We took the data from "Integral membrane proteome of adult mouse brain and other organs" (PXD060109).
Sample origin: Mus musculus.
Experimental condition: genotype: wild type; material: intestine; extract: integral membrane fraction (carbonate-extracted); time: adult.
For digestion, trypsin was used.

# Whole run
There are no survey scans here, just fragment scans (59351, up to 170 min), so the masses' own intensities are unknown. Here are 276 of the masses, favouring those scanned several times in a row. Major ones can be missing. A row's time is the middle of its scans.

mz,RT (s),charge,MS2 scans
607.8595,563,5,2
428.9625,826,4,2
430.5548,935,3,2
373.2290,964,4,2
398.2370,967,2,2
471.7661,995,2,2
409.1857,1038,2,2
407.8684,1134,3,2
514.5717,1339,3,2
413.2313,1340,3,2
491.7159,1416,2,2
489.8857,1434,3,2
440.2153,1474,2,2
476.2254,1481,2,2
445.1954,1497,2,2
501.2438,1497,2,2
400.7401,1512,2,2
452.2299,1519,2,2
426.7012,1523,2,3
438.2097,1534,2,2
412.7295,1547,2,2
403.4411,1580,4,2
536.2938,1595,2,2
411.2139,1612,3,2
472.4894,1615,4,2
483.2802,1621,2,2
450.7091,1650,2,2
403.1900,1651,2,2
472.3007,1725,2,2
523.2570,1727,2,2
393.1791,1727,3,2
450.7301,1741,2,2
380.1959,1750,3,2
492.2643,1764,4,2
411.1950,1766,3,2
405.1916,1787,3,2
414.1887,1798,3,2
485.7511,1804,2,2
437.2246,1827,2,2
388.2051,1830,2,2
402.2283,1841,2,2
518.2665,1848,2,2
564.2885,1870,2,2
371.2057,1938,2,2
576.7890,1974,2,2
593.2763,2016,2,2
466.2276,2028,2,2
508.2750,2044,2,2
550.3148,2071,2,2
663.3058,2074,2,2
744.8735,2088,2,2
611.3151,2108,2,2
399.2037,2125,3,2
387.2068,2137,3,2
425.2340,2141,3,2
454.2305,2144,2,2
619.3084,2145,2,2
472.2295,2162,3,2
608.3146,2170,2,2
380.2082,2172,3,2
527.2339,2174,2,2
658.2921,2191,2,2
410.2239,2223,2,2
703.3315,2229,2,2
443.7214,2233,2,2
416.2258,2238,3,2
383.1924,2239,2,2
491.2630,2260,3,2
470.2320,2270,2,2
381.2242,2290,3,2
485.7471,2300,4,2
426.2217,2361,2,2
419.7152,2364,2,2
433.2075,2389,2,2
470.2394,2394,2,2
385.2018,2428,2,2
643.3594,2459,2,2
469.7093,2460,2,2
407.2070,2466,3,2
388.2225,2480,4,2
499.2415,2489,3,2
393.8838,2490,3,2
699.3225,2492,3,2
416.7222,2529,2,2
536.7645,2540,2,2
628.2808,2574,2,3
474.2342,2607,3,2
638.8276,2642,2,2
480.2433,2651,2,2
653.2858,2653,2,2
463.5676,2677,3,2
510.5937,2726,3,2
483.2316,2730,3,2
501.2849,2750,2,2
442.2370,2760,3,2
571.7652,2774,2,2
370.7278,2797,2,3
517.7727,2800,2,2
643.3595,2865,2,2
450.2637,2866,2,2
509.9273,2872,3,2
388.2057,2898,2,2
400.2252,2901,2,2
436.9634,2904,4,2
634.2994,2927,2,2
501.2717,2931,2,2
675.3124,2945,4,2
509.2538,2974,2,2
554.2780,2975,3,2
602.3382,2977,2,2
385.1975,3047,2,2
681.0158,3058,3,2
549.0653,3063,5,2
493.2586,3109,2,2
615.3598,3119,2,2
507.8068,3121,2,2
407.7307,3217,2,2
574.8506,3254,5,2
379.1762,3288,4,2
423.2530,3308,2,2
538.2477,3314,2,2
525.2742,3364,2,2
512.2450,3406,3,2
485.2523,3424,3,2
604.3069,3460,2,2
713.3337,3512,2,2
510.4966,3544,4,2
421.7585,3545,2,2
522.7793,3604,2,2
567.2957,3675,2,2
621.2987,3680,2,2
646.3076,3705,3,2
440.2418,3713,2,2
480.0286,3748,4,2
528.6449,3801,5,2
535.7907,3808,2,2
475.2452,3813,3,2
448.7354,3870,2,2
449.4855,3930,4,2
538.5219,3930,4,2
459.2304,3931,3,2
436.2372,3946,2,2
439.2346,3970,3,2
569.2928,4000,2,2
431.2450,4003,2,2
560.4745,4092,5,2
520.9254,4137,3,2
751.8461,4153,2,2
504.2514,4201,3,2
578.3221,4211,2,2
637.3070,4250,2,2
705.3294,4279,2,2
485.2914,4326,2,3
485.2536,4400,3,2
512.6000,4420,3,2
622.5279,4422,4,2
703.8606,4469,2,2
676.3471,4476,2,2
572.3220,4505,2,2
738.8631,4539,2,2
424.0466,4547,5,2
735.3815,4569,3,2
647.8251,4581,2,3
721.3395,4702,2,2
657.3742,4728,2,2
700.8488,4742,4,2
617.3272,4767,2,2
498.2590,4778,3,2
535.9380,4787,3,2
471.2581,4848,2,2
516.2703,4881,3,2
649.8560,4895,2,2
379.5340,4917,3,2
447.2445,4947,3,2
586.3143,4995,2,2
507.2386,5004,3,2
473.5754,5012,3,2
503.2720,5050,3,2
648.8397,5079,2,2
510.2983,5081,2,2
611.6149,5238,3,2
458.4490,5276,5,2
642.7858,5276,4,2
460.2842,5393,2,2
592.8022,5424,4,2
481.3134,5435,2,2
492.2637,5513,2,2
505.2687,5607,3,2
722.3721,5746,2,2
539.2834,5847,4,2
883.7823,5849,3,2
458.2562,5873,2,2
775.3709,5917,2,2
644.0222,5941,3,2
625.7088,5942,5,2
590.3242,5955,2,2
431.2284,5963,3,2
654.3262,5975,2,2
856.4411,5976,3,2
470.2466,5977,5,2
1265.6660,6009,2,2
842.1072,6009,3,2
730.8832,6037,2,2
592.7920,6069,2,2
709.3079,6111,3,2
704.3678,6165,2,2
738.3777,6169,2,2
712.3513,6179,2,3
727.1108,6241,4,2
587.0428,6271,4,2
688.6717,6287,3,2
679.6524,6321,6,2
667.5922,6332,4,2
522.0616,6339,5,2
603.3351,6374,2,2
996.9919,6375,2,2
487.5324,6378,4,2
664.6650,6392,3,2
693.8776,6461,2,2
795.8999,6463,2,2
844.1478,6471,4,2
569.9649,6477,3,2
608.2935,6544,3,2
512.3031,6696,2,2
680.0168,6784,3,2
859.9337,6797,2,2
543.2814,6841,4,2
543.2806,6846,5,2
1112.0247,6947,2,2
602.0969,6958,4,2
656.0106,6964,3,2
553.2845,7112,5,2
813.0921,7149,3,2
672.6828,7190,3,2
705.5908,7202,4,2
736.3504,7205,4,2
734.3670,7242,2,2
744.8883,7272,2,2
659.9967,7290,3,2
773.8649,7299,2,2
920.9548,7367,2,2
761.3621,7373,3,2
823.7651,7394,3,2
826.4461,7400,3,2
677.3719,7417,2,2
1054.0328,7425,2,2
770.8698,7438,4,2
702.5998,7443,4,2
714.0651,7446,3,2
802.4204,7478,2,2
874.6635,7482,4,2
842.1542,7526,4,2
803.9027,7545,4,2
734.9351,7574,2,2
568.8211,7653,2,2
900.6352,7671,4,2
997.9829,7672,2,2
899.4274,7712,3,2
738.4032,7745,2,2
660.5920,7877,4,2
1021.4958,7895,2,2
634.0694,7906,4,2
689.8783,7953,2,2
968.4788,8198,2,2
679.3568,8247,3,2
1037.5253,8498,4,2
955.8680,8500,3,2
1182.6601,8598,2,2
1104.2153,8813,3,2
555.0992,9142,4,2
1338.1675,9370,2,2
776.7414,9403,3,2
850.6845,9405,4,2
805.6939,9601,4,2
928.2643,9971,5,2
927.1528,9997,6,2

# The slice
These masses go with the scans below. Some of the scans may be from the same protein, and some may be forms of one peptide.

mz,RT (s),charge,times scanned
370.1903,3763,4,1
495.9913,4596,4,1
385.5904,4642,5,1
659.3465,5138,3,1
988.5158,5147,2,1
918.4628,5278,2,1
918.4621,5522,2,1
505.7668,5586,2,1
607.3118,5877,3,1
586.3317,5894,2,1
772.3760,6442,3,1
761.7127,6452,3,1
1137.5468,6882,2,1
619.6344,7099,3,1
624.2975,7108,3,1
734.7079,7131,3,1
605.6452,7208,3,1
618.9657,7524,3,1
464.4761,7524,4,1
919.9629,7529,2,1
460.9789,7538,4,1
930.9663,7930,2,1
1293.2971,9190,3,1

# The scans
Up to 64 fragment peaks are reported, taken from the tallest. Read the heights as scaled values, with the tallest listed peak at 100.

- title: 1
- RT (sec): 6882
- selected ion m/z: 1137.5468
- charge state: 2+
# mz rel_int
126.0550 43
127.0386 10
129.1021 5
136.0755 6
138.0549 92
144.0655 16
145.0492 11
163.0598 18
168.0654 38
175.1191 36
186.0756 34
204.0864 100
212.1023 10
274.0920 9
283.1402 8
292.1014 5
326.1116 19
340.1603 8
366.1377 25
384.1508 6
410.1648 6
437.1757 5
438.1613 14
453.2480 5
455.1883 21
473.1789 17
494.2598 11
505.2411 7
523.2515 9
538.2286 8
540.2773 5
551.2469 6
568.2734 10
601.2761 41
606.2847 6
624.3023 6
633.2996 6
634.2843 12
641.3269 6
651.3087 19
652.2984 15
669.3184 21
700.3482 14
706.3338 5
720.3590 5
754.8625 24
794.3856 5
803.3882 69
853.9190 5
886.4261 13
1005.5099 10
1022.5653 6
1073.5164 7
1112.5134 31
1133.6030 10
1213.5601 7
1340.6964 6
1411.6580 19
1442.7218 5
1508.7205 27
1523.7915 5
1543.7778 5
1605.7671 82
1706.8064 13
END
Interpreted peaks:
175.1191 y1+
212.1023 internal-PN
283.1402 internal-PNA
326.1116 y2+
340.1603 internal-GPNA
366.1377 b4-H2O+
384.1508 b4+
437.1757 b5-H2O+
438.1613 b5-NH3+
455.1883 b5+
473.1789 y3+
494.2598 internal-PPPTT
540.2773 a6+
551.2469 b6-NH3+
568.2734 b6+
601.2761 y4+
641.3269 a7+
651.3087 b7-H2O+
652.2984 b7-NH3+
669.3184 b7+
700.3482 y5+
706.3338 y11++
754.8625 y12++
794.3856 y13-H2O++
803.3882 y13++
853.9190 y14++
886.4261 y6+
1112.5134 y8+
1213.5601 y9+
1411.6580 y11+
1508.7205 y12+
1605.7671 y13+
1706.8064 y14+
Sequence: DGPNALTPPPTTPEWVKFC[Trioxidation]R [90%]

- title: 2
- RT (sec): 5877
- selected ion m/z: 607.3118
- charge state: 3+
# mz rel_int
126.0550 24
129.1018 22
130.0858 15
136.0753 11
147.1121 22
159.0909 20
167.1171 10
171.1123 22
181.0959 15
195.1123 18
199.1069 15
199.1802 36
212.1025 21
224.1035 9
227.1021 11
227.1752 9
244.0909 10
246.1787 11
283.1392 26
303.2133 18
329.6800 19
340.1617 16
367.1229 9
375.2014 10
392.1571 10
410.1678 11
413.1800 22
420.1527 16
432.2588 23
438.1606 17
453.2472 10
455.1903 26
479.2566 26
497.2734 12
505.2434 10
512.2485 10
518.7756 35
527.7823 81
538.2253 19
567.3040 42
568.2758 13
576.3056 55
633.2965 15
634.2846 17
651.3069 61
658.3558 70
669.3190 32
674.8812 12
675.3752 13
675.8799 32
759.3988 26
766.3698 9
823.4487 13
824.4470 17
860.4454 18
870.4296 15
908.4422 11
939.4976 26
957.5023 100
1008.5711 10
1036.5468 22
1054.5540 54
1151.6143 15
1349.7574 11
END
Compared with scan 1, this peptide measures about 454.17 Da lighter. The peaks in common include scan 1's b5+, b6+ and b7+. Shifted by that mass: that scan's y4+ to 147.1121 (y1+ here), y5+ to 246.1787 (y2+ here), y6+ to 432.2588 (y3+ here), y8+ to 658.3558 (y5+ here), y9+ to 759.3988 (y6+ here).
Interpreted peaks:
129.1018 y1-H2O+
130.0858 y1-NH3+
147.1121 y1+
159.0909 immonium W
167.1171 internal-PP-CO
171.1123 internal-TP-CO
181.0959 internal-TP-H2O
195.1123 internal-PP
199.1069 internal-TP
212.1025 internal-PN
227.1021 internal-PE
246.1787 y2+
283.1392 internal-PNA
329.6800 y5++
340.1617 internal-GPNA
367.1229 b4-NH3+
413.1800 internal-PEW
432.2588 y3+
438.1606 b5-NH3+
455.1903 b5+
479.2566 y8++
497.2734 internal-PNALT
512.2485 internal-PEWV
518.7756 y9-H2O++
527.7823 y9++
567.3040 y10-H2O++
568.2758 b6+
576.3056 y10++
651.3069 b7-H2O+
658.3558 y5+
669.3190 b7+
759.3988 y6+
766.3698 b8+
824.4470 y15++
860.4454 y7+
939.4976 y8-H2O+
957.5023 y8+
1036.5468 y9-H2O+
1054.5540 y9+
1151.6143 y10+
Sequence: DGPNALTPPPTTPEWVK [99%]

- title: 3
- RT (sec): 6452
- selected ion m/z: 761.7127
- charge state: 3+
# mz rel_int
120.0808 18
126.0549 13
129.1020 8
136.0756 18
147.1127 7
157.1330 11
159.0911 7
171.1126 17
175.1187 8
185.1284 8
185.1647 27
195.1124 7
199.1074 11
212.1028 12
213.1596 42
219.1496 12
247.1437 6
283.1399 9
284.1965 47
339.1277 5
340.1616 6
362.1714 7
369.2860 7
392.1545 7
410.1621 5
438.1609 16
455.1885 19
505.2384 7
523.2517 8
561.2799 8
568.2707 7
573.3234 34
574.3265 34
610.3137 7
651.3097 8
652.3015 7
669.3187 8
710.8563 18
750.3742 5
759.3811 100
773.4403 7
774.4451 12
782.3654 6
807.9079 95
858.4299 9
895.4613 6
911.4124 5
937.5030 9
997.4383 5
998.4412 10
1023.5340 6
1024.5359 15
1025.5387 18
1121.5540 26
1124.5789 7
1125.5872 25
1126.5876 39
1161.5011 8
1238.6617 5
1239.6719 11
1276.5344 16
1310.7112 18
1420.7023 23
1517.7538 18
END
Compared with scan 1, this peptide measures about 9.04 Da heavier. Shared peaks include scan 1's b5+, b6+, b7+ and y1+. Moved by the same mass, divided by the ion's charge: that scan's y4+ to 610.3137, y6+ to 895.4613, y8+ to 1121.5540, y11+ to 1420.7023, y11++ to 710.8563.
Interpreted peaks:
120.0808 immonium F
157.1330 internal-AL-CO
159.0911 immonium W
171.1126 internal-TP-CO
175.1187 y1+
185.1284 internal-AL
195.1124 internal-PP
199.1074 internal-TP
212.1028 internal-PN
283.1399 internal-PNA
340.1616 internal-GPNA
438.1609 b5-NH3+
455.1885 b5+
561.2799 y8++
568.2707 b6+
610.3137 y4+
651.3097 b7-H2O+
669.3187 b7+
710.8563 y11++
750.3742 y12-H2O++
759.3811 y12++
807.9079 y13++
858.4299 y14++
895.4613 y6+
1121.5540 y8+
1420.7023 y11+
1517.7538 y12+
Sequence: DGPNALTPPPTTPEWVKFC[Carbamidomethyl]R [90%]
Apparently also in the isolation window: VLAITSYSIPESIK/2 at m/z 760.93, with y1+ 147.1127, b2+ 213.1596, b3+ 284.1965, y5+ 573.3234, y7+ 773.4403, y9+ 1023.5340, y10+ 1124.5789

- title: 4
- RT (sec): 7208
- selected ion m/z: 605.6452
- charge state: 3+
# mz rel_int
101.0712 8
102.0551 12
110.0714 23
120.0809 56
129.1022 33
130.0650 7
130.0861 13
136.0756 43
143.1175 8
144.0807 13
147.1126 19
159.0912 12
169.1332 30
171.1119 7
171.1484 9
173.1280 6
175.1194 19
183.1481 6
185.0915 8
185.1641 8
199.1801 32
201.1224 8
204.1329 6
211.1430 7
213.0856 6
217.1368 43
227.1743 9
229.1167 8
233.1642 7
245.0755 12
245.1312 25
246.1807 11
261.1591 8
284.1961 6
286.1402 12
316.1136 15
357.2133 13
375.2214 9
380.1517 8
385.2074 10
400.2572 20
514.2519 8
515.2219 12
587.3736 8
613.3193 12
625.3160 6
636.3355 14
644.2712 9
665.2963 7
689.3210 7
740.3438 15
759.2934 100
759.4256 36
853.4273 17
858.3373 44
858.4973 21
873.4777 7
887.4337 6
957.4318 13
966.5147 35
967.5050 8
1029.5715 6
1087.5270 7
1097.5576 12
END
Interpreted peaks:
102.0551 immonium E
129.1022 y1-H2O+
130.0861 y1-NH3+
147.1126 y1+
246.1807 y2+
286.1402 internal-GDL
316.1136 internal-AED
357.2133 y3-H2O+
375.2214 y3+
385.2074 internal-VGDL
515.2219 b5+
587.3736 y5+
644.2712 b6+
759.2934 b7+
759.4256 y7+
858.4973 y8+
957.4318 b9+
Sequence: M[Oxidation]S[Dehydrated]INAEDVVVGDLVEVK [50%]; or M[Oxidation]SINAED[Dehydrated]VVVGDLVEVK [25%]; or M[Oxidation]SINAE[Dehydrated]DVVVGDLVEVK [10%]

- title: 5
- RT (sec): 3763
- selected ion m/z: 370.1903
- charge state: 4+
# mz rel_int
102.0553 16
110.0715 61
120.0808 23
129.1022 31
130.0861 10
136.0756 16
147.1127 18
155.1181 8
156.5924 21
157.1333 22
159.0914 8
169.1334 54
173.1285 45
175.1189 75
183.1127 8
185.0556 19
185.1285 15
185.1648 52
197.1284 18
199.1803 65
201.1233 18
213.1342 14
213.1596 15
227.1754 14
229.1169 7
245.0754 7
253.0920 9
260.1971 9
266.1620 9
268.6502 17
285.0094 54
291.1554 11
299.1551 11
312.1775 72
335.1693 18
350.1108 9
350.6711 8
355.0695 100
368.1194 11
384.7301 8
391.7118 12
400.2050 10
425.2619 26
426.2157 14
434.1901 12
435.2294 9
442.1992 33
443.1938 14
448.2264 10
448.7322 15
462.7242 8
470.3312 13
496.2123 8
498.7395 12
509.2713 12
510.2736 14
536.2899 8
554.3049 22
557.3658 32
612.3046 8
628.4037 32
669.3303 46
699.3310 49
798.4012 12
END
Interpreted peaks:
102.0553 immonium E
110.0715 immonium H
156.5924 y2++
175.1189 y1+
213.1342 y3++
268.6502 y4-H2O++
312.1775 y2+
335.1693 y5++
350.1108 b3-H2O+
368.1194 b3+
391.7118 y6++
425.2619 y3+
435.2294 y7++
462.7242 b8++
496.2123 b4+
536.2899 y4-H2O+
554.3049 y4+
669.3303 y5+
Sequence: DDHKLSLDELHR [99%]

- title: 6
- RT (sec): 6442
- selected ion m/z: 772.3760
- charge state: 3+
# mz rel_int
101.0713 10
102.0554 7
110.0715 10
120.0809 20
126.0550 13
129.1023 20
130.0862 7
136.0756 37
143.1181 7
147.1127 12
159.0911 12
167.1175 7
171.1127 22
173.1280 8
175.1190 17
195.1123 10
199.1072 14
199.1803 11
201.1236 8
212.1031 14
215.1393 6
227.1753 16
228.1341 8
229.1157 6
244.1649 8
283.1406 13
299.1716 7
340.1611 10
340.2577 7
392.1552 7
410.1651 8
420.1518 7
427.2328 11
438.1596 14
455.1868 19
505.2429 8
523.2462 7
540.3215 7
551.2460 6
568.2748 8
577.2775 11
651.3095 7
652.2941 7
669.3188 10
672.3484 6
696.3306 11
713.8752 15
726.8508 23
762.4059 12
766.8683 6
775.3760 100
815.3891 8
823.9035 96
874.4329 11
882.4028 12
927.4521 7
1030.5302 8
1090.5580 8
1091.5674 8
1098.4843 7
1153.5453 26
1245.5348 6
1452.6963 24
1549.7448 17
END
Interpreted peaks:
102.0554 immonium E
120.0809 immonium F
159.0911 immonium W
167.1175 internal-PP-CO
171.1127 internal-TP-CO
175.1190 y1+
195.1123 internal-PP
199.1072 internal-TP
212.1031 internal-PN
215.1393 internal-LT
283.1406 internal-PNA
299.1716 internal-NAL
340.1611 internal-GPNA
438.1596 b5-NH3+
455.1868 b5+
551.2460 b6-NH3+
568.2748 b6+
577.2775 y8++
651.3095 b7-H2O+
652.2941 b7-NH3+
669.3188 b7+
726.8508 y11++
766.8683 y12-NH3++
775.3760 y12++
815.3891 y13-NH3++
823.9035 y13++
874.4329 y14++
927.4521 y6+
1153.5453 y8+
1452.6963 y11+
1549.7448 y12+
Sequence: DGPNALTPPPTTPEW[Dioxidation]VKFC[Carbamidomethyl]R [40%]

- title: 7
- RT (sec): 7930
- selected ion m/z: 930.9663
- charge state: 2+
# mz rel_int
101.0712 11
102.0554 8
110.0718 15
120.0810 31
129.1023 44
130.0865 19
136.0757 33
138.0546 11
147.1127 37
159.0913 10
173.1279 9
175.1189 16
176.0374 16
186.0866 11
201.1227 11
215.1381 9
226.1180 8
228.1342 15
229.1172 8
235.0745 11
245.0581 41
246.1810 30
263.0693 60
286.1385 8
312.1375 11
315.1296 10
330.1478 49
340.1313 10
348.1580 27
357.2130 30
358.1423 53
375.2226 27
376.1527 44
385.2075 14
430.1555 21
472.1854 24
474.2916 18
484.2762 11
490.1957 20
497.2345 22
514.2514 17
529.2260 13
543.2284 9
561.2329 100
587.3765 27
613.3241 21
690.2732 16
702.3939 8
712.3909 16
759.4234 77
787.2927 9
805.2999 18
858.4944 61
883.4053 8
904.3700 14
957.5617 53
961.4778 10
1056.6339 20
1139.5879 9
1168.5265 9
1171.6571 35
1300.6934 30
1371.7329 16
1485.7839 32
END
Interpreted peaks:
102.0554 immonium E
129.1023 y1-H2O+
130.0865 y1-NH3+
147.1127 y1+
173.1279 internal-SI-CO
176.0374 b1+
186.0866 internal-NA
201.1227 internal-SI
228.1342 internal-IN
229.1172 internal-DL
235.0745 a2+
245.0581 b2-H2O+
246.1810 y2+
263.0693 b2+
286.1385 internal-GDL
315.1296 internal-NAE
348.1580 a3+
357.2130 y3-H2O+
358.1423 b3-H2O+
375.2226 y3+
376.1527 b3+
385.2075 internal-VGDL
430.1555 internal-NAED
472.1854 b4-H2O+
474.2916 y4+
490.1957 b4+
497.2345 b5-CH4SO+
543.2284 b5-H2O+
561.2329 b5+
587.3765 y5+
690.2732 b6+
759.4234 y7+
787.2927 b7-H2O+
805.2999 b7+
858.4944 y8+
904.3700 b8+
957.5617 y9+
1056.6339 y10+
1171.6571 y11+
1300.6934 y12+
1371.7329 y13+
1485.7839 y14+
Sequence: [Formyl]-M[Oxidation]SINAEDVVVGDLVEVK [70%]; or M[Oxidation]S[Formyl]INAEDVVVGDLVEVK [20%]

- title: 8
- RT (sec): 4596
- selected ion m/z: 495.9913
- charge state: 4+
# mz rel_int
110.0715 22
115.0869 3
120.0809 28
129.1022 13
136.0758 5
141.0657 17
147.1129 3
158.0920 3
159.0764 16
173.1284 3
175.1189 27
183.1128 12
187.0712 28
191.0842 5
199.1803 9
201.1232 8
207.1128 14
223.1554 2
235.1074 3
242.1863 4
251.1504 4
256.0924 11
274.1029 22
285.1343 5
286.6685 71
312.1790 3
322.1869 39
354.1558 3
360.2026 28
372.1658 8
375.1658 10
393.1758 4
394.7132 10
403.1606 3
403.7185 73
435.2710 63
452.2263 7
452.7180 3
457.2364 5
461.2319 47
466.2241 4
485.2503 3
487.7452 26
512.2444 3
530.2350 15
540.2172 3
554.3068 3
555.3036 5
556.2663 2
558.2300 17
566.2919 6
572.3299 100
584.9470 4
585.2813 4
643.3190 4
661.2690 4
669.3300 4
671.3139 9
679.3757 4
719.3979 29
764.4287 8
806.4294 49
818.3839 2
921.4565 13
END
Interpreted peaks:
110.0715 immonium H
158.0920 y1-NH3+
175.1189 y1+
201.1232 a2+
312.1790 y2+
554.3068 y4+
584.9470 y14+++
585.2813 y14+++ M+1
669.3300 y5+
Sequence: EVSMDDHK[Carbamidomethyl]LSLDELHR [15%]; or EVSMDDH[Carbamidomethyl]KLSLDELHR [10%]; or [Carbamidomethyl]-EVSMDDHKLSLDELHR [5%]

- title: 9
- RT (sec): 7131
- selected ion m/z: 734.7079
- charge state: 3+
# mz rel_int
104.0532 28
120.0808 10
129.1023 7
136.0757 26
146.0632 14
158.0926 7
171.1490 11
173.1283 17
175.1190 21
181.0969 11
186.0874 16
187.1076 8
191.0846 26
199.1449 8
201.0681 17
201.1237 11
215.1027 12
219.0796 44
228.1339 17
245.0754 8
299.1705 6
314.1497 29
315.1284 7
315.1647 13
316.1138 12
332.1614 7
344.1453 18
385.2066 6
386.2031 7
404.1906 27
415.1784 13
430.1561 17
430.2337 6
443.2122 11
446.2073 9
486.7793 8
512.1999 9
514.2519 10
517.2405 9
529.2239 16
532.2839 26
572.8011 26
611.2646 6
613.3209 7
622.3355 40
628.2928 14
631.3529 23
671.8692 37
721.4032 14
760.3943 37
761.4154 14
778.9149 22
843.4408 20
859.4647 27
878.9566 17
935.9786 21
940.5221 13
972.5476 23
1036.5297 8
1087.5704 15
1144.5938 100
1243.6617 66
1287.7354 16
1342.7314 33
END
Interpreted peaks:
104.0532 immonium M
158.0926 y1-NH3+
171.1490 internal-VV-CO
173.1283 internal-SI-CO
175.1190 y1+
186.0874 internal-NA
187.1076 internal-DV-CO
191.0846 a2+
199.1449 internal-VV
201.0681 b2-H2O+
201.1237 internal-SI
215.1027 internal-DV
219.0796 b2+
228.1339 internal-IN
245.0754 internal-ED
299.1705 internal-INA
314.1497 b3-H2O+
315.1284 internal-NAE
315.1647 internal-SIN
316.1138 internal-AED
332.1614 b3+
344.1453 internal-EDV
385.2066 internal-VGDL
386.2031 internal-SINA
404.1906 y4+
430.1561 internal-NAED
430.2337 y8++
443.2122 internal-EDVV
446.2073 b4+
486.7793 y9++
517.2405 b5+
532.2839 y5+
572.8011 y11++
622.3355 y12++
631.3529 y6+
671.8692 y13++
721.4032 y14++
760.3943 y7+
778.9149 y15++
843.4408 y16++
859.4647 y8+
878.9566 y17++
935.9786 y18++
972.5476 y9+
1087.5704 y10+
1144.5938 y11+
1243.6617 y12+
1342.7314 y13+
Sequence: MSINAEDVVVGDLVEVKGGDR [99%]

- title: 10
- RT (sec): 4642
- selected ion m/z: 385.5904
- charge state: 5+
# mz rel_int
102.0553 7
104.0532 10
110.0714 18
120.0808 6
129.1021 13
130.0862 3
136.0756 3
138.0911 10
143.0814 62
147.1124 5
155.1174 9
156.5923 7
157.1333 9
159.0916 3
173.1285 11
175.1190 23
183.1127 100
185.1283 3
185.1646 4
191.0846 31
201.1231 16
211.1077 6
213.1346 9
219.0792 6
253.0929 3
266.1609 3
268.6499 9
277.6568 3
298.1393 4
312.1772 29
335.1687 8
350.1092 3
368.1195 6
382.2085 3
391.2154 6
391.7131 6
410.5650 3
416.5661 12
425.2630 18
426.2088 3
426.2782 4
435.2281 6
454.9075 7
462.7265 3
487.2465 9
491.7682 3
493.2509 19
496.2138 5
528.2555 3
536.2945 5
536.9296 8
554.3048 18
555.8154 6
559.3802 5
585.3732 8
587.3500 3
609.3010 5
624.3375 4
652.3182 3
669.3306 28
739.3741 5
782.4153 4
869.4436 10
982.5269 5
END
Against scan 5, the neutral mass is about 446.18 Da heavier. The peaks in common include scan 5's y2++, y3+, y3++, y4+, y5+, y5++, y6++ and y7++.
Interpreted peaks:
102.0553 a1+
104.0532 immonium M
110.0714 immonium H
156.5923 y2++
175.1190 y1+
191.0846 internal-SM-CO
201.1231 a2+
211.1077 b2-H2O+
213.1346 y3++
219.0792 internal-SM
253.0929 internal-DH
266.1609 internal-HK
268.6499 y4-H2O++
277.6568 y4++
298.1393 b3-H2O+
312.1772 y2+
335.1687 y5++
368.1195 internal-DDH
391.7131 y6++
416.5661 y10+++
425.2630 y3+
435.2281 y7++
454.9075 y11+++
491.7682 y8++
493.2509 y12+++
496.2138 internal-DDHK
536.2945 y4-H2O+
536.9296 y13+++
554.3048 y4+
555.8154 y9++
624.3375 y10++
669.3306 y5+
739.3741 y12++
782.4153 y6+
869.4436 y7+
982.5269 y8+
Sequence: EVSMDDHKLSLDELHR [99%]

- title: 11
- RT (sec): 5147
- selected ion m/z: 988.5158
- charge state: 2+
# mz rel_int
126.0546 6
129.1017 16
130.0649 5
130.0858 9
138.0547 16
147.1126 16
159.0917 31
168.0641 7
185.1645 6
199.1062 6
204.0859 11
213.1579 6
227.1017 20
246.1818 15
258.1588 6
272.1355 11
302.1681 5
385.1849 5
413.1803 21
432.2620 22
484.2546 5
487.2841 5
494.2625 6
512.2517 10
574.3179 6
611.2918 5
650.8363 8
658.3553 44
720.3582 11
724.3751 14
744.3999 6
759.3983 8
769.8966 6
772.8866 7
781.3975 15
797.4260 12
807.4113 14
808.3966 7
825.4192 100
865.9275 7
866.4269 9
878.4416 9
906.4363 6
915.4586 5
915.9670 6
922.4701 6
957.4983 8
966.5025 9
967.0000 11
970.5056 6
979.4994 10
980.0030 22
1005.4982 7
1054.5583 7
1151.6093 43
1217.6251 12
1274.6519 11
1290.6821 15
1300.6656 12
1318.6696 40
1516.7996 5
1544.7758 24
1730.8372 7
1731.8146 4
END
Relative to scan 2, this peptide measures about 156.10 Da heavier. Shared peaks include that scan's y1+, y2+, y3+, y5+, y6+, y8+, y9+ and y10+. Moved by the same mass: that scan's b5+ to 611.2918 (b6+ here), b6+ to 724.3751 (b7+ here), b7+ to 825.4192 (b8+ here), b8+ to 922.4701 (b9+ here).
Interpreted peaks:
129.1017 y1-H2O+
130.0858 y1-NH3+
147.1126 y1+
159.0917 immonium W
199.1062 internal-TP
227.1017 internal-PE
246.1818 y2+
272.1355 b2+
413.1803 internal-PEW
432.2620 y3+
494.2625 internal-PPPTT
512.2517 internal-PEWV
611.2918 b6+
650.8363 b13-H2O++
658.3553 y5+
724.3751 b7+
759.3983 y6+
772.8866 b15++
797.4260 a8+
807.4113 b8-H2O+
808.3966 b8-NH3+
825.4192 b8+
865.9275 b16++
866.4269 b16++ M+1
915.4586 b17++
915.9670 b17++ M+1
922.4701 b9+
957.4983 y8+
979.4994 precursor-H2O++
980.0030 precursor-NH3++
1054.5583 y9+
1151.6093 y10+
1217.6251 b12+
1290.6821 a13+
1300.6656 b13-H2O+
1318.6696 b13+
1544.7758 b15+
1730.8372 b16+
Sequence: RDGPNALTPPPTTPEWVK [99%]

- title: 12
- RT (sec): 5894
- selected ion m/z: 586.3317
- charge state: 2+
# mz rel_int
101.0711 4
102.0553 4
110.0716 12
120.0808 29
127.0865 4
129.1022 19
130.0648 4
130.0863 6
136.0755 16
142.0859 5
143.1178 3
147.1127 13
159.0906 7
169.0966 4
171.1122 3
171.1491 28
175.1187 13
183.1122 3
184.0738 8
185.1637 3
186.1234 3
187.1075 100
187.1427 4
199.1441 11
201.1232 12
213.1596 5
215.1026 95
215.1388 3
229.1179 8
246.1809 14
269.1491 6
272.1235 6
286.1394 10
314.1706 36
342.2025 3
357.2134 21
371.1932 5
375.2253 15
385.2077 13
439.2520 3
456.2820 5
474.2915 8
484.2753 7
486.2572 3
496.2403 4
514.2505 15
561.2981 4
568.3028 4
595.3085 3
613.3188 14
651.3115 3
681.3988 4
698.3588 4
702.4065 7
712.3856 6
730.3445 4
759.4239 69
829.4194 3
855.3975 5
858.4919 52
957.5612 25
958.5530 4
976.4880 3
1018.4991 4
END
Interpreted peaks:
102.0553 immonium E
129.1022 y1-H2O+
130.0863 y1-NH3+
147.1127 y1+
171.1491 internal-VV-CO
185.1637 internal-LV-CO
187.1075 a2+
199.1441 internal-VV
201.1232 internal-DL-CO
213.1596 internal-LV
215.1026 b2+
229.1179 internal-DL
246.1809 y2+
272.1235 internal-VGD
286.1394 internal-GDL
314.1706 b3+
342.2025 internal-LVE
357.2134 y3-H2O+
371.1932 internal-VVGD
375.2253 y3+
385.2077 internal-VGDL
456.2820 y4-H2O+
474.2915 y4+
702.4065 y6+
759.4239 y7+
858.4919 y8+
957.5612 y9+
Sequence: DVVVGDLVEVK [99%]

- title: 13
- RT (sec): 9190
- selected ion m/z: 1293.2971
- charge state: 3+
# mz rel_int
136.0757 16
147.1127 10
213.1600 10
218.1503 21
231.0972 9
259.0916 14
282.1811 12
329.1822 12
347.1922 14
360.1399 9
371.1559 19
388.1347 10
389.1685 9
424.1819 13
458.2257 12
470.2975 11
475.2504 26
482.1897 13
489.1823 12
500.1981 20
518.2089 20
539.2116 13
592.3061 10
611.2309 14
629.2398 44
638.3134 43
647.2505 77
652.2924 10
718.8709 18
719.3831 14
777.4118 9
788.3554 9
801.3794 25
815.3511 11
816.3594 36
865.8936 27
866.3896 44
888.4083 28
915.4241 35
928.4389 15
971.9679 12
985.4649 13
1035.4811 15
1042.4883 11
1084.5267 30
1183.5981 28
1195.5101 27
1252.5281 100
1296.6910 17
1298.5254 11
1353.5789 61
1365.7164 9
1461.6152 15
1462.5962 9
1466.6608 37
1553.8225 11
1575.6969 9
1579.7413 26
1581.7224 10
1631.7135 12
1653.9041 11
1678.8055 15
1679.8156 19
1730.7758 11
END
Interpreted peaks:
136.0757 immonium Y
147.1127 y1+
213.1600 internal-VL
218.1503 y2+
231.0972 internal-TE
259.0916 internal-EE
329.1822 y3-H2O+
347.1922 y3+
360.1399 internal-TEE
371.1559 b4-H2O+
388.1347 internal-EEE
389.1685 b4+
424.1819 internal-PPND
458.2257 y4-NH3+
475.2504 y4+
489.1823 internal-TEEE
500.1981 b5-H2O+
518.2089 b5+
539.2116 internal-PPNDD
629.2398 b6-H2O+
638.3134 y5+
647.2505 b6+
652.2924 internal-PPNDDL
801.3794 y6+
888.4083 y7+
1035.4811 y8+
1195.5101 y9+
1252.5281 y10+
1298.5254 b12+
1353.5789 y11+
1466.6608 y12+
1579.7413 y13+
1631.7135 b15+
1678.8055 y14+
1679.8156 y14+ M+1
1730.7758 b16+
Sequence: SATEEEPPNDDLYLGVVLSAVVIITGC[Carbamidomethyl]FSYYQEAK [99%]

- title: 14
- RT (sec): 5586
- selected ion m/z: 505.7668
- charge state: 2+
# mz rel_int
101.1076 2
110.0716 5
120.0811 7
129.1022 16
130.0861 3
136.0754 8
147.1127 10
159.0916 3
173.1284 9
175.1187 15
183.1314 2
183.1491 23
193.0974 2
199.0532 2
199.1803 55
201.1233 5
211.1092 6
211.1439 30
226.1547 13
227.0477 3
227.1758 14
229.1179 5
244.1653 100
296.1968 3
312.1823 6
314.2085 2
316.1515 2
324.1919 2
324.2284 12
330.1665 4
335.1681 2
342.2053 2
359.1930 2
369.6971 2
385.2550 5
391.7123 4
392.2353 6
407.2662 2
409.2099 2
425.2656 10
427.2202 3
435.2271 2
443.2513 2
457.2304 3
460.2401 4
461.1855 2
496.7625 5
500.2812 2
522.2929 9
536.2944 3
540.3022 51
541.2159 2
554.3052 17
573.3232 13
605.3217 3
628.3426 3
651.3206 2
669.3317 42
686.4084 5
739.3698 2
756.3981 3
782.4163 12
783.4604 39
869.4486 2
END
Relative to scan 5, this peptide measures about 467.21 Da lighter. Shared peaks include scan 5's y1+, y2+, y3+, y4+, y5+, y5++, y6++ and y7++.
Interpreted peaks:
110.0716 immonium H
175.1187 y1+
201.1233 a2+
211.1092 b2-H2O+
229.1179 b2+
312.1823 y2+
314.2085 a3+
316.1515 internal-SLD
324.1919 b3-H2O+
335.1681 y5++
342.2053 b3+
391.7123 y6++
425.2656 y3+
435.2271 y7++
457.2304 b4+
496.7625 precursor-H2O++
536.2944 y4-H2O+
554.3052 y4+
651.3206 y5-H2O+
669.3317 y5+
782.4163 y6+
869.4486 y7+
Sequence: [Formyl]-LSLDELHR [85%]

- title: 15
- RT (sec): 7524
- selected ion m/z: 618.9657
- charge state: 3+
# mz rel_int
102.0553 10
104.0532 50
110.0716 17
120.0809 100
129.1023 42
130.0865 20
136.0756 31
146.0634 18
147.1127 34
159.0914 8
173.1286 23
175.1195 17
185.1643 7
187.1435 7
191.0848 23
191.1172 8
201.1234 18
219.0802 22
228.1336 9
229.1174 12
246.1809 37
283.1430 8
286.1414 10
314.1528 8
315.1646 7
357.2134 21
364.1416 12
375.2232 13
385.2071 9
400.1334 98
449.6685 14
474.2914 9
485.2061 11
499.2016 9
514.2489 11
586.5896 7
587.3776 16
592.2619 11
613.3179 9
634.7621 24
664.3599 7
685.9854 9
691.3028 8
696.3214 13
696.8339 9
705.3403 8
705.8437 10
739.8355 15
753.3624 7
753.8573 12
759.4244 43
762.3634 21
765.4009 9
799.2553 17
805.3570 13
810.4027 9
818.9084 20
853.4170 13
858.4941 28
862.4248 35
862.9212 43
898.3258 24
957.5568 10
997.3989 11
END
Against scan 9, the neutral mass is about 347.23 Da lighter. Shared peaks include that scan's b2+. Shifted by that mass, divided by the ion's charge: that scan's y17++ to 705.3403 (y13++ here), y18++ to 762.3634 (y14++ here).
Interpreted peaks:
102.0553 immonium E
104.0532 immonium M
129.1023 y1-H2O+
130.0865 y1-NH3+
147.1127 y1+
173.1286 internal-SI-CO
191.0848 a2+
201.1234 internal-SI
219.0802 b2+
228.1336 internal-IN
229.1174 internal-DL
246.1809 y2+
286.1414 internal-GDL
314.1528 b3-H2O+
315.1646 internal-SIN
357.2134 y3-H2O+
375.2232 y3+
385.2071 internal-VGDL
474.2914 y4+
587.3776 y5+
696.8339 y13-NH3++
705.3403 y13++
705.8437 y13++ M+1
753.3624 y14-H2O++
753.8573 y14-NH3++
759.4244 y7+
762.3634 y14++
799.2553 b7+
810.4027 y15-NH3++
818.9084 y15++
853.4170 y16-H2O++
858.4941 y8+
862.4248 y16++
862.9212 y16++ M+1
898.3258 b8+
957.5568 y9+
997.3989 b9+
Sequence: MSINAEDVVVGDLVEVK, carrying a calcium ion in place of two protons (+37.947 Da) at an undetermined site [90%]

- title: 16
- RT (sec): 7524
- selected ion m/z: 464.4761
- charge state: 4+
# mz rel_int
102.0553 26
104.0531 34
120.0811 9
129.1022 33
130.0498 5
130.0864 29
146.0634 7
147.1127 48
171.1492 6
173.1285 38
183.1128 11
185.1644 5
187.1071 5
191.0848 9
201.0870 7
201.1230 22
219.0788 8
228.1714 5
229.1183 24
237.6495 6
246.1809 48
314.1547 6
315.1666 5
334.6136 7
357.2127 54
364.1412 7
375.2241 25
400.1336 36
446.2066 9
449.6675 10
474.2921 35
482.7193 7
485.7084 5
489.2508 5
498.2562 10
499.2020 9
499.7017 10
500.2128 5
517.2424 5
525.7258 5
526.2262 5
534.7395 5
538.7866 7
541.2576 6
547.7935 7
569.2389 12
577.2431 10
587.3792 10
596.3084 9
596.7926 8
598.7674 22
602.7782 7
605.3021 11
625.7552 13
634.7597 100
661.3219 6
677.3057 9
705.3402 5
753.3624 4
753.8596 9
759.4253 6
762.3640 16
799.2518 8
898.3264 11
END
Same neutral mass as scan 15, at another charge and at about the same time. The peaks in common include scan 15's y1+, y2+, y3+, y4+, y5+, y7+, y13++ and y14++.
Interpreted peaks:
102.0553 immonium E
104.0531 immonium M
129.1022 y1-H2O+
130.0864 y1-NH3+
147.1127 y1+
173.1285 internal-SI-CO
183.1128 internal-SI-H2O
191.0848 a2+
201.0870 internal-AE
201.1230 internal-SI
219.0788 b2+
228.1714 y2-H2O+
229.1183 internal-DL
237.6495 y4++
246.1809 y2+
314.1547 b3-H2O+
315.1666 internal-SIN
357.2127 y3-H2O+
375.2241 y3+
446.2066 b4+
474.2921 y4+
489.2508 a5+
500.2128 b5-NH3+
517.2424 b5+
587.3792 y5+
596.7926 y11-NH3++
605.3021 y11++
661.3219 y12-NH3++
705.3402 y13++
753.3624 y14-H2O++
753.8596 y14-NH3++
759.4253 y7+
762.3640 y14++
799.2518 b7+
898.3264 b8+
Sequence: MSINAEDVVVGDLVEVK, carrying a calcium ion in place of two protons (+37.947 Da) at an undetermined site [90%]

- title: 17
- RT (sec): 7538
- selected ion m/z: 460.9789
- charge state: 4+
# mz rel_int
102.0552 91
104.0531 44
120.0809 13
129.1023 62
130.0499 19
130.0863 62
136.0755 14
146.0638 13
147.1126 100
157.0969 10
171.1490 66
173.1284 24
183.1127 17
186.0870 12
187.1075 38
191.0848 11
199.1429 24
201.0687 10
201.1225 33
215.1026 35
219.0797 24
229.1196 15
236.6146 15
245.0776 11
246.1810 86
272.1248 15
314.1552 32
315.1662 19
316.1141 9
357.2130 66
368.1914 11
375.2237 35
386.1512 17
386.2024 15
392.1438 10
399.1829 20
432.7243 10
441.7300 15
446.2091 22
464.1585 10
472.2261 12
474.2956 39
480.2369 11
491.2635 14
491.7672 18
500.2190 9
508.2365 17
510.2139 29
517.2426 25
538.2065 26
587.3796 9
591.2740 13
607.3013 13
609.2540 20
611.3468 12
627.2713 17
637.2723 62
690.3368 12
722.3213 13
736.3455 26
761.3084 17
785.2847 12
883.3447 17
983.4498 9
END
Against scan 15, this peptide measures about 13.99 Da lighter. Recurring here: scan 15's b2+, y1+, y2+, y3+, y4+ and y5+.
Interpreted peaks:
102.0552 immonium E
104.0531 immonium M
129.1023 y1-H2O+
130.0863 y1-NH3+
147.1126 y1+
191.0848 a2+
201.0687 b2-H2O+
219.0797 b2+
246.1810 y2+
314.1552 b3-H2O+
315.1662 internal-SIN
316.1141 internal-AED
357.2130 y3-H2O+
375.2237 y3+
386.2024 internal-SINA
432.7243 y8-H2O++
441.7300 y8++
446.2091 b4+
474.2956 y4+
491.2635 y9++
500.2190 b5-NH3+
517.2426 b5+
587.3796 y5+
761.3084 b7+
Sequence: MSINAEDVVVGDLVEVK, carrying an aluminium ion in place of three protons (+23.958 Da) at an undetermined site [90%]

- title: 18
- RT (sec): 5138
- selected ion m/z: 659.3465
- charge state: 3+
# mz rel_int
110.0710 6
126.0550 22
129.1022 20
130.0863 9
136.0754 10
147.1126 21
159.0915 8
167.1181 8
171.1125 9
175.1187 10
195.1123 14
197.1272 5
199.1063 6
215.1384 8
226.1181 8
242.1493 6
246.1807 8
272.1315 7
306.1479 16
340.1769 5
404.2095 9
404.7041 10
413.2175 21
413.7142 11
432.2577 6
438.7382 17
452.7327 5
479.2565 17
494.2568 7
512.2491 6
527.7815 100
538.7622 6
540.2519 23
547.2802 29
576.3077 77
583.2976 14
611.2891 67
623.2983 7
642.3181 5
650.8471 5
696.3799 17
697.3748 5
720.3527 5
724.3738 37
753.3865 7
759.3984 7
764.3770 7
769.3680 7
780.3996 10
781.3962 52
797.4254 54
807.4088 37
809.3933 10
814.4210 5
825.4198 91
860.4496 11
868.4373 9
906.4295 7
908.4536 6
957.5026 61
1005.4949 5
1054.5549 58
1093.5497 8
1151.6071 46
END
The same neutral mass as scan 11, in a different charge state and at about the same time. The peaks in common include scan 11's b8+, y1+, y2+, y3+, y6+, y8+, y9+ and y10+.
Interpreted peaks:
129.1022 y1-H2O+
130.0863 y1-NH3+
147.1126 y1+
159.0915 immonium W
167.1181 internal-PP-CO
171.1125 internal-TP-CO
195.1123 internal-PP
197.1272 internal-LT-H2O
199.1063 internal-TP
215.1384 internal-LT
246.1807 y2+
272.1315 b2+
306.1479 b6++
404.2095 b8-H2O++
404.7041 b8-NH3++
413.2175 b8++
432.2577 y3+
452.7327 b9-H2O++
479.2565 y8++
494.2568 internal-PPPTT
512.2491 internal-PEWV
527.7815 y9++
540.2519 b5+
576.3077 y10++
583.2976 a6+
611.2891 b6+
623.2983 internal-PPTTPE
696.3799 a7+
724.3738 b7+
759.3984 y6+
764.3770 b15-NH3++
797.4254 a8+
807.4088 b8-H2O+
825.4198 b8+
860.4496 y7+
957.5026 y8+
1054.5549 y9+
1151.6071 y10+
Sequence: RDGPNALTPPPTTPEWVK [99%]

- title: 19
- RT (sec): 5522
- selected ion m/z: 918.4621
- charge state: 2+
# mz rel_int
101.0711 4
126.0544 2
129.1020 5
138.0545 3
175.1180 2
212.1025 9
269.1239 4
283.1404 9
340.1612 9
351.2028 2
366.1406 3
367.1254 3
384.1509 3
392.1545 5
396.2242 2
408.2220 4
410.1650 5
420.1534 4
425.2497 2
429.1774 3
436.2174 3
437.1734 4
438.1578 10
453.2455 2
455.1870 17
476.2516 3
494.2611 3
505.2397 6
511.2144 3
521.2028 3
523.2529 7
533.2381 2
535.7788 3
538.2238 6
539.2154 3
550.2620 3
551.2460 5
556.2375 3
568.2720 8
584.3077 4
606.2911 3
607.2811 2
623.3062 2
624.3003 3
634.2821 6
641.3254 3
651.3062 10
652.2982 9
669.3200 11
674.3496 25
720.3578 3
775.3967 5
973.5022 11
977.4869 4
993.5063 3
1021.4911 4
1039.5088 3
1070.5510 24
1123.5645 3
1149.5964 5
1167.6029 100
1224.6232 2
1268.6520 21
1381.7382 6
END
Relative to scan 2, the neutral mass is about 16.00 Da heavier. The peaks in common include scan 2's b5+, b6+ and b7+. Shifted by that mass, divided by the ion's charge: that scan's y5+ to 674.3496, y6+ to 775.3967, y8+ to 973.5022, y9+ to 1070.5510, y9++ to 535.7788.
Interpreted peaks:
129.1020 y1-H2O+
212.1025 internal-PN
269.1239 internal-GPN
283.1404 internal-PNA
340.1612 internal-GPNA
366.1406 b4-H2O+
367.1254 b4-NH3+
384.1509 b4+
396.2242 internal-PNAL
429.1774 internal-PEW[Oxidation]
437.1734 b5-H2O+
438.1578 b5-NH3+
455.1870 b5+
494.2611 internal-PPPTT
535.7788 y9++
550.2620 b6-H2O+
551.2460 b6-NH3+
568.2720 b6+
584.3077 y10++
623.3062 internal-PPTTPE
641.3254 a7+
651.3062 b7-H2O+
652.2982 b7-NH3+
669.3200 b7+
674.3496 y5+
775.3967 y6+
973.5022 y8+
1070.5510 y9+
1149.5964 y10-H2O+
1167.6029 y10+
1268.6520 y11+
1381.7382 y12+
Sequence: DGPNALTPPPTTPEW[Oxidation]VK [50%]; or DGPNALTPPPTTP[Oxidation]EWVK [20%]

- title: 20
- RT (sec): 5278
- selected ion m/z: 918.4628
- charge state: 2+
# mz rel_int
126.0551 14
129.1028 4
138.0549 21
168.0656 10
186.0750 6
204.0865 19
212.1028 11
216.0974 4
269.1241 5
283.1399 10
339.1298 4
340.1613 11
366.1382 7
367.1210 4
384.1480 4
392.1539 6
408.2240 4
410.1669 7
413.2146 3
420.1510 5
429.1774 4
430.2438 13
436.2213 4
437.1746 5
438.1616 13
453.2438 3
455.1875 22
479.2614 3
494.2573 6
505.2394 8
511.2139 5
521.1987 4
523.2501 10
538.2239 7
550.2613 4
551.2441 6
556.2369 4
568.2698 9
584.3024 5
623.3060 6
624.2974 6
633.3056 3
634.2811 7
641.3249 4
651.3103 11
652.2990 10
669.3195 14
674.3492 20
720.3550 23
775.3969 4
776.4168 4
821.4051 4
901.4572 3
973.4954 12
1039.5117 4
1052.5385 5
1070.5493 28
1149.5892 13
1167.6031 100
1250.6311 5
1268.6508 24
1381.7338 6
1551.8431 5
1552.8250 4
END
Against scan 2, the neutral mass is about 16.00 Da heavier. Shared peaks include scan 2's b5+, b6+ and b7+. Moved by the same mass: scan 2's y5+ to 674.3492, y6+ to 775.3969, y8+ to 973.4954, y9+ to 1070.5493, y10+ to 1167.6031.
Interpreted peaks:
129.1028 y1-H2O+
212.1028 internal-PN
269.1241 internal-GPN
283.1399 internal-PNA
340.1613 internal-GPNA
366.1382 b4-H2O+
367.1210 b4-NH3+
384.1480 b4+
429.1774 internal-PEW[Oxidation]
430.2438 y3-H2O+
437.1746 b5-H2O+
438.1616 b5-NH3+
455.1875 b5+
494.2573 internal-PPPTT
550.2613 b6-H2O+
551.2441 b6-NH3+
568.2698 b6+
584.3024 y10++
623.3060 internal-PPTTPE
641.3249 a7+
651.3103 b7-H2O+
669.3195 b7+
674.3492 y5+
775.3969 y6+
973.4954 y8+
1052.5385 y9-H2O+
1070.5493 y9+
1149.5892 y10-H2O+
1167.6031 y10+
1250.6311 y11-H2O+
1268.6508 y11+
1381.7338 y12+
Sequence: DGPNALTPPPTTPEW[Oxidation]VK [55%]; or DGPNALTPPPTTP[Oxidation]EWVK [20%]

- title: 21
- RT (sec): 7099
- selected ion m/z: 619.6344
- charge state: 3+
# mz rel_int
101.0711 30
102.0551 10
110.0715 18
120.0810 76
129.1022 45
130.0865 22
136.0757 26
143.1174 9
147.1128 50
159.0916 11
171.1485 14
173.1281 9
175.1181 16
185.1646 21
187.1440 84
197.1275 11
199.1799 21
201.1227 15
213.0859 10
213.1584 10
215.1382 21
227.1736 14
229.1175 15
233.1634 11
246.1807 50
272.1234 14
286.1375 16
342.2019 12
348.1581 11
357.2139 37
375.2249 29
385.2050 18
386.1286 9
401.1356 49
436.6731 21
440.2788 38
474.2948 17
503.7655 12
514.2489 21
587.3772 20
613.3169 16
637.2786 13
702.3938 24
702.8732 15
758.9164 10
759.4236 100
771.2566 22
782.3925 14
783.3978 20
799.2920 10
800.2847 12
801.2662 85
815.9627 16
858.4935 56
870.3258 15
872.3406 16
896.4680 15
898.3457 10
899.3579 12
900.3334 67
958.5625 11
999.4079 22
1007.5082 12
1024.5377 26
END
Against scan 17, the neutral mass is about 15.99 Da heavier. Recurring here: that scan's y1+, y2+, y3+, y4+ and y5+.
Interpreted peaks:
102.0551 immonium E
129.1022 y1-H2O+
130.0865 y1-NH3+
147.1128 y1+
246.1807 y2+
272.1234 internal-VGD
286.1375 internal-GDL
342.2019 internal-LVE
348.1581 b3+
357.2139 y3-H2O+
375.2249 y3+
385.2050 internal-VGDL
474.2948 y4+
587.3772 y5+
759.4236 y7+
801.2662 b7+
858.4935 y8+
872.3406 a8+
900.3334 b8+
999.4079 b9+
Sequence: M[Oxidation]SINAEDVVVGDLVEVK plus an aluminium ion in place of three protons (+23.958 Da), site not determined [90%]

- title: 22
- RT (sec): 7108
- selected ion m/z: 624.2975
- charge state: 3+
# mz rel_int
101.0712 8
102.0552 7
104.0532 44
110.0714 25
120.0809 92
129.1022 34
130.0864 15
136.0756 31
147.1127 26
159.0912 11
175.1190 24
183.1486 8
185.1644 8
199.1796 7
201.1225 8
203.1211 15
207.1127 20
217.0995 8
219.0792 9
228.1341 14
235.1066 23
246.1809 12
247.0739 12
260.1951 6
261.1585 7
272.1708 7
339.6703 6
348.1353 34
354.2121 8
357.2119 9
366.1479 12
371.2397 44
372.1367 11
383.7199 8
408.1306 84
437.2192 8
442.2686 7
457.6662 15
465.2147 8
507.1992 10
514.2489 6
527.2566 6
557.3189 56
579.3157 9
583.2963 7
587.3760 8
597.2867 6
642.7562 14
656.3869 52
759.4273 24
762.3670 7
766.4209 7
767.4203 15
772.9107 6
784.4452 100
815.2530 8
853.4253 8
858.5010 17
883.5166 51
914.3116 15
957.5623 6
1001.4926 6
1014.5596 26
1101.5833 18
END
Relative to scan 16, the neutral mass is about 16.00 Da heavier. Recurring here: scan 16's y1+, y2+, y5+, y7+ and y14++. Moved by the same mass: that scan's b7+ to 815.2530.
Interpreted peaks:
102.0552 immonium E
104.0532 immonium M
129.1022 y1-H2O+
130.0864 y1-NH3+
147.1127 y1+
246.1809 y2+
357.2119 y3-H2O+
587.3760 y5+
759.4273 y7+
762.3670 y14++
815.2530 b7+
853.4253 y16-H2O++
858.5010 y8+
957.5623 y9+
Sequence: M[Oxidation]SINAEDVVVGDLVEVK and a calcium ion in place of two protons (+37.947 Da), position not fixed by the fragments [75%]

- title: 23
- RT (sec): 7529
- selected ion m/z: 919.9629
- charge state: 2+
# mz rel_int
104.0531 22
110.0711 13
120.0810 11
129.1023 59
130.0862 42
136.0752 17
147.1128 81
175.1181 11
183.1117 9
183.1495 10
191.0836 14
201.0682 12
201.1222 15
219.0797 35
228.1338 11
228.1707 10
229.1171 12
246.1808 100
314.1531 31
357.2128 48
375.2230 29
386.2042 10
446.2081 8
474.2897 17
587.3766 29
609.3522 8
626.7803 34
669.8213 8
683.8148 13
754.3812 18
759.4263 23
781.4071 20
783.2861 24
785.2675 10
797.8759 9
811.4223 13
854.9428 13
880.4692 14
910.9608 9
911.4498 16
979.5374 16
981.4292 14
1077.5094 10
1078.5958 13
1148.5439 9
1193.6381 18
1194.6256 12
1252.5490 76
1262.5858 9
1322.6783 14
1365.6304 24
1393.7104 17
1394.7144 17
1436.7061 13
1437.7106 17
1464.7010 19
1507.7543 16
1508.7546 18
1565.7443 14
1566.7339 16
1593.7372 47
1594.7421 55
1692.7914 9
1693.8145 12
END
Interpreted peaks: nothing assigned
Sequence: unassigned

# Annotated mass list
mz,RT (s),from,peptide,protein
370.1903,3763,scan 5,DDHKLSLDELHR,Atp1a1
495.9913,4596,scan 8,EVSMDDHK[Carbamidomethyl]LSLDELHR (only a guess),"Atp1a1, if the peptide is right"
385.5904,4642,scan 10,EVSMDDHKLSLDELHR,Atp1a1
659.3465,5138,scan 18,RDGPNALTPPPTTPEWVK,Atp1a1 (or a close relative)
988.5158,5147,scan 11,RDGPNALTPPPTTPEWVK,Atp1a1 (or a close relative)
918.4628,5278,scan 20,DGPNALTPPPTTPEW[Oxidation]VK (uncertain),"Atp1a1 (or a close relative), if the peptide is right"
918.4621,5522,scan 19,DGPNALTPPPTTPEW[Oxidation]VK (uncertain),"Atp1a1 (or a close relative), if the peptide is right"
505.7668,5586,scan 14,[Formyl]-LSLDELHR,Atp1a1
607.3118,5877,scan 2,DGPNALTPPPTTPEWVK,Atp1a1 (or a close relative)
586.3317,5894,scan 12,DVVVGDLVEVK,Atp1a1
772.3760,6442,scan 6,DGPNALTPPPTTPEW[Dioxidation]VKFC[Carbamidomethyl]R (only a guess),"Atp1a1 (or a close relative), if the peptide is right"
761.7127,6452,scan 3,DGPNALTPPPTTPEWVKFC[Carbamidomethyl]R,Atp1a1 (or a close relative)
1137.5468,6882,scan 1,DGPNALTPPPTTPEWVKFC[Trioxidation]R,Atp1a1 (or a close relative)
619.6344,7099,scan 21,"M[Oxidation]SINAEDVVVGDLVEVK and an aluminium ion in place of three protons (+23.958 Da), position not fixed by the fragments",Atp1a1
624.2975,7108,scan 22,M[Oxidation]SINAEDVVVGDLVEVK with a calcium ion in place of two protons (+37.947 Da); the site is not settled (uncertain),"Atp1a1, if the peptide is right"
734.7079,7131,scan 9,MSINAEDVVVGDLVEVKGGDR,Atp1a1
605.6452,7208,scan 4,M[Oxidation]S[Dehydrated]INAEDVVVGDLVEVK (site uncertain),Atp1a1
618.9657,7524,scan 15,"MSINAEDVVVGDLVEVK and a calcium ion in place of two protons (+37.947 Da), position not fixed by the fragments",Atp1a1
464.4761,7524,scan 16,"MSINAEDVVVGDLVEVK plus a calcium ion in place of two protons (+37.947 Da), site not determined",Atp1a1
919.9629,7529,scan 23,not assigned,-
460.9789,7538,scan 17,"MSINAEDVVVGDLVEVK and an aluminium ion in place of three protons (+23.958 Da), position not fixed by the fragments",Atp1a1
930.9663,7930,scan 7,[Formyl]-M[Oxidation]SINAEDVVVGDLVEVK (site uncertain),Atp1a1
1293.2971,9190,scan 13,SATEEEPPNDDLYLGVVLSAVVIITGC[Carbamidomethyl]FSYYQEAK,Atp1a1

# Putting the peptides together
- Scans 1, 2, 3, 4, 5, 7, 9, 10, 11, 12, 13, 14, 15, 16, 17, 18 and 21: 10 peptides of Sodium/potassium-transporting ATPase subunit alpha-1 (Atp1a1, Q8VDN2). These scans cover residues 38-53, 74-94, 119-153 and 178-198 of its 1023 residues. 3 of the peptides could also come from a close relative. Scans 6, 8, 19, 20 and 22 may belong here too.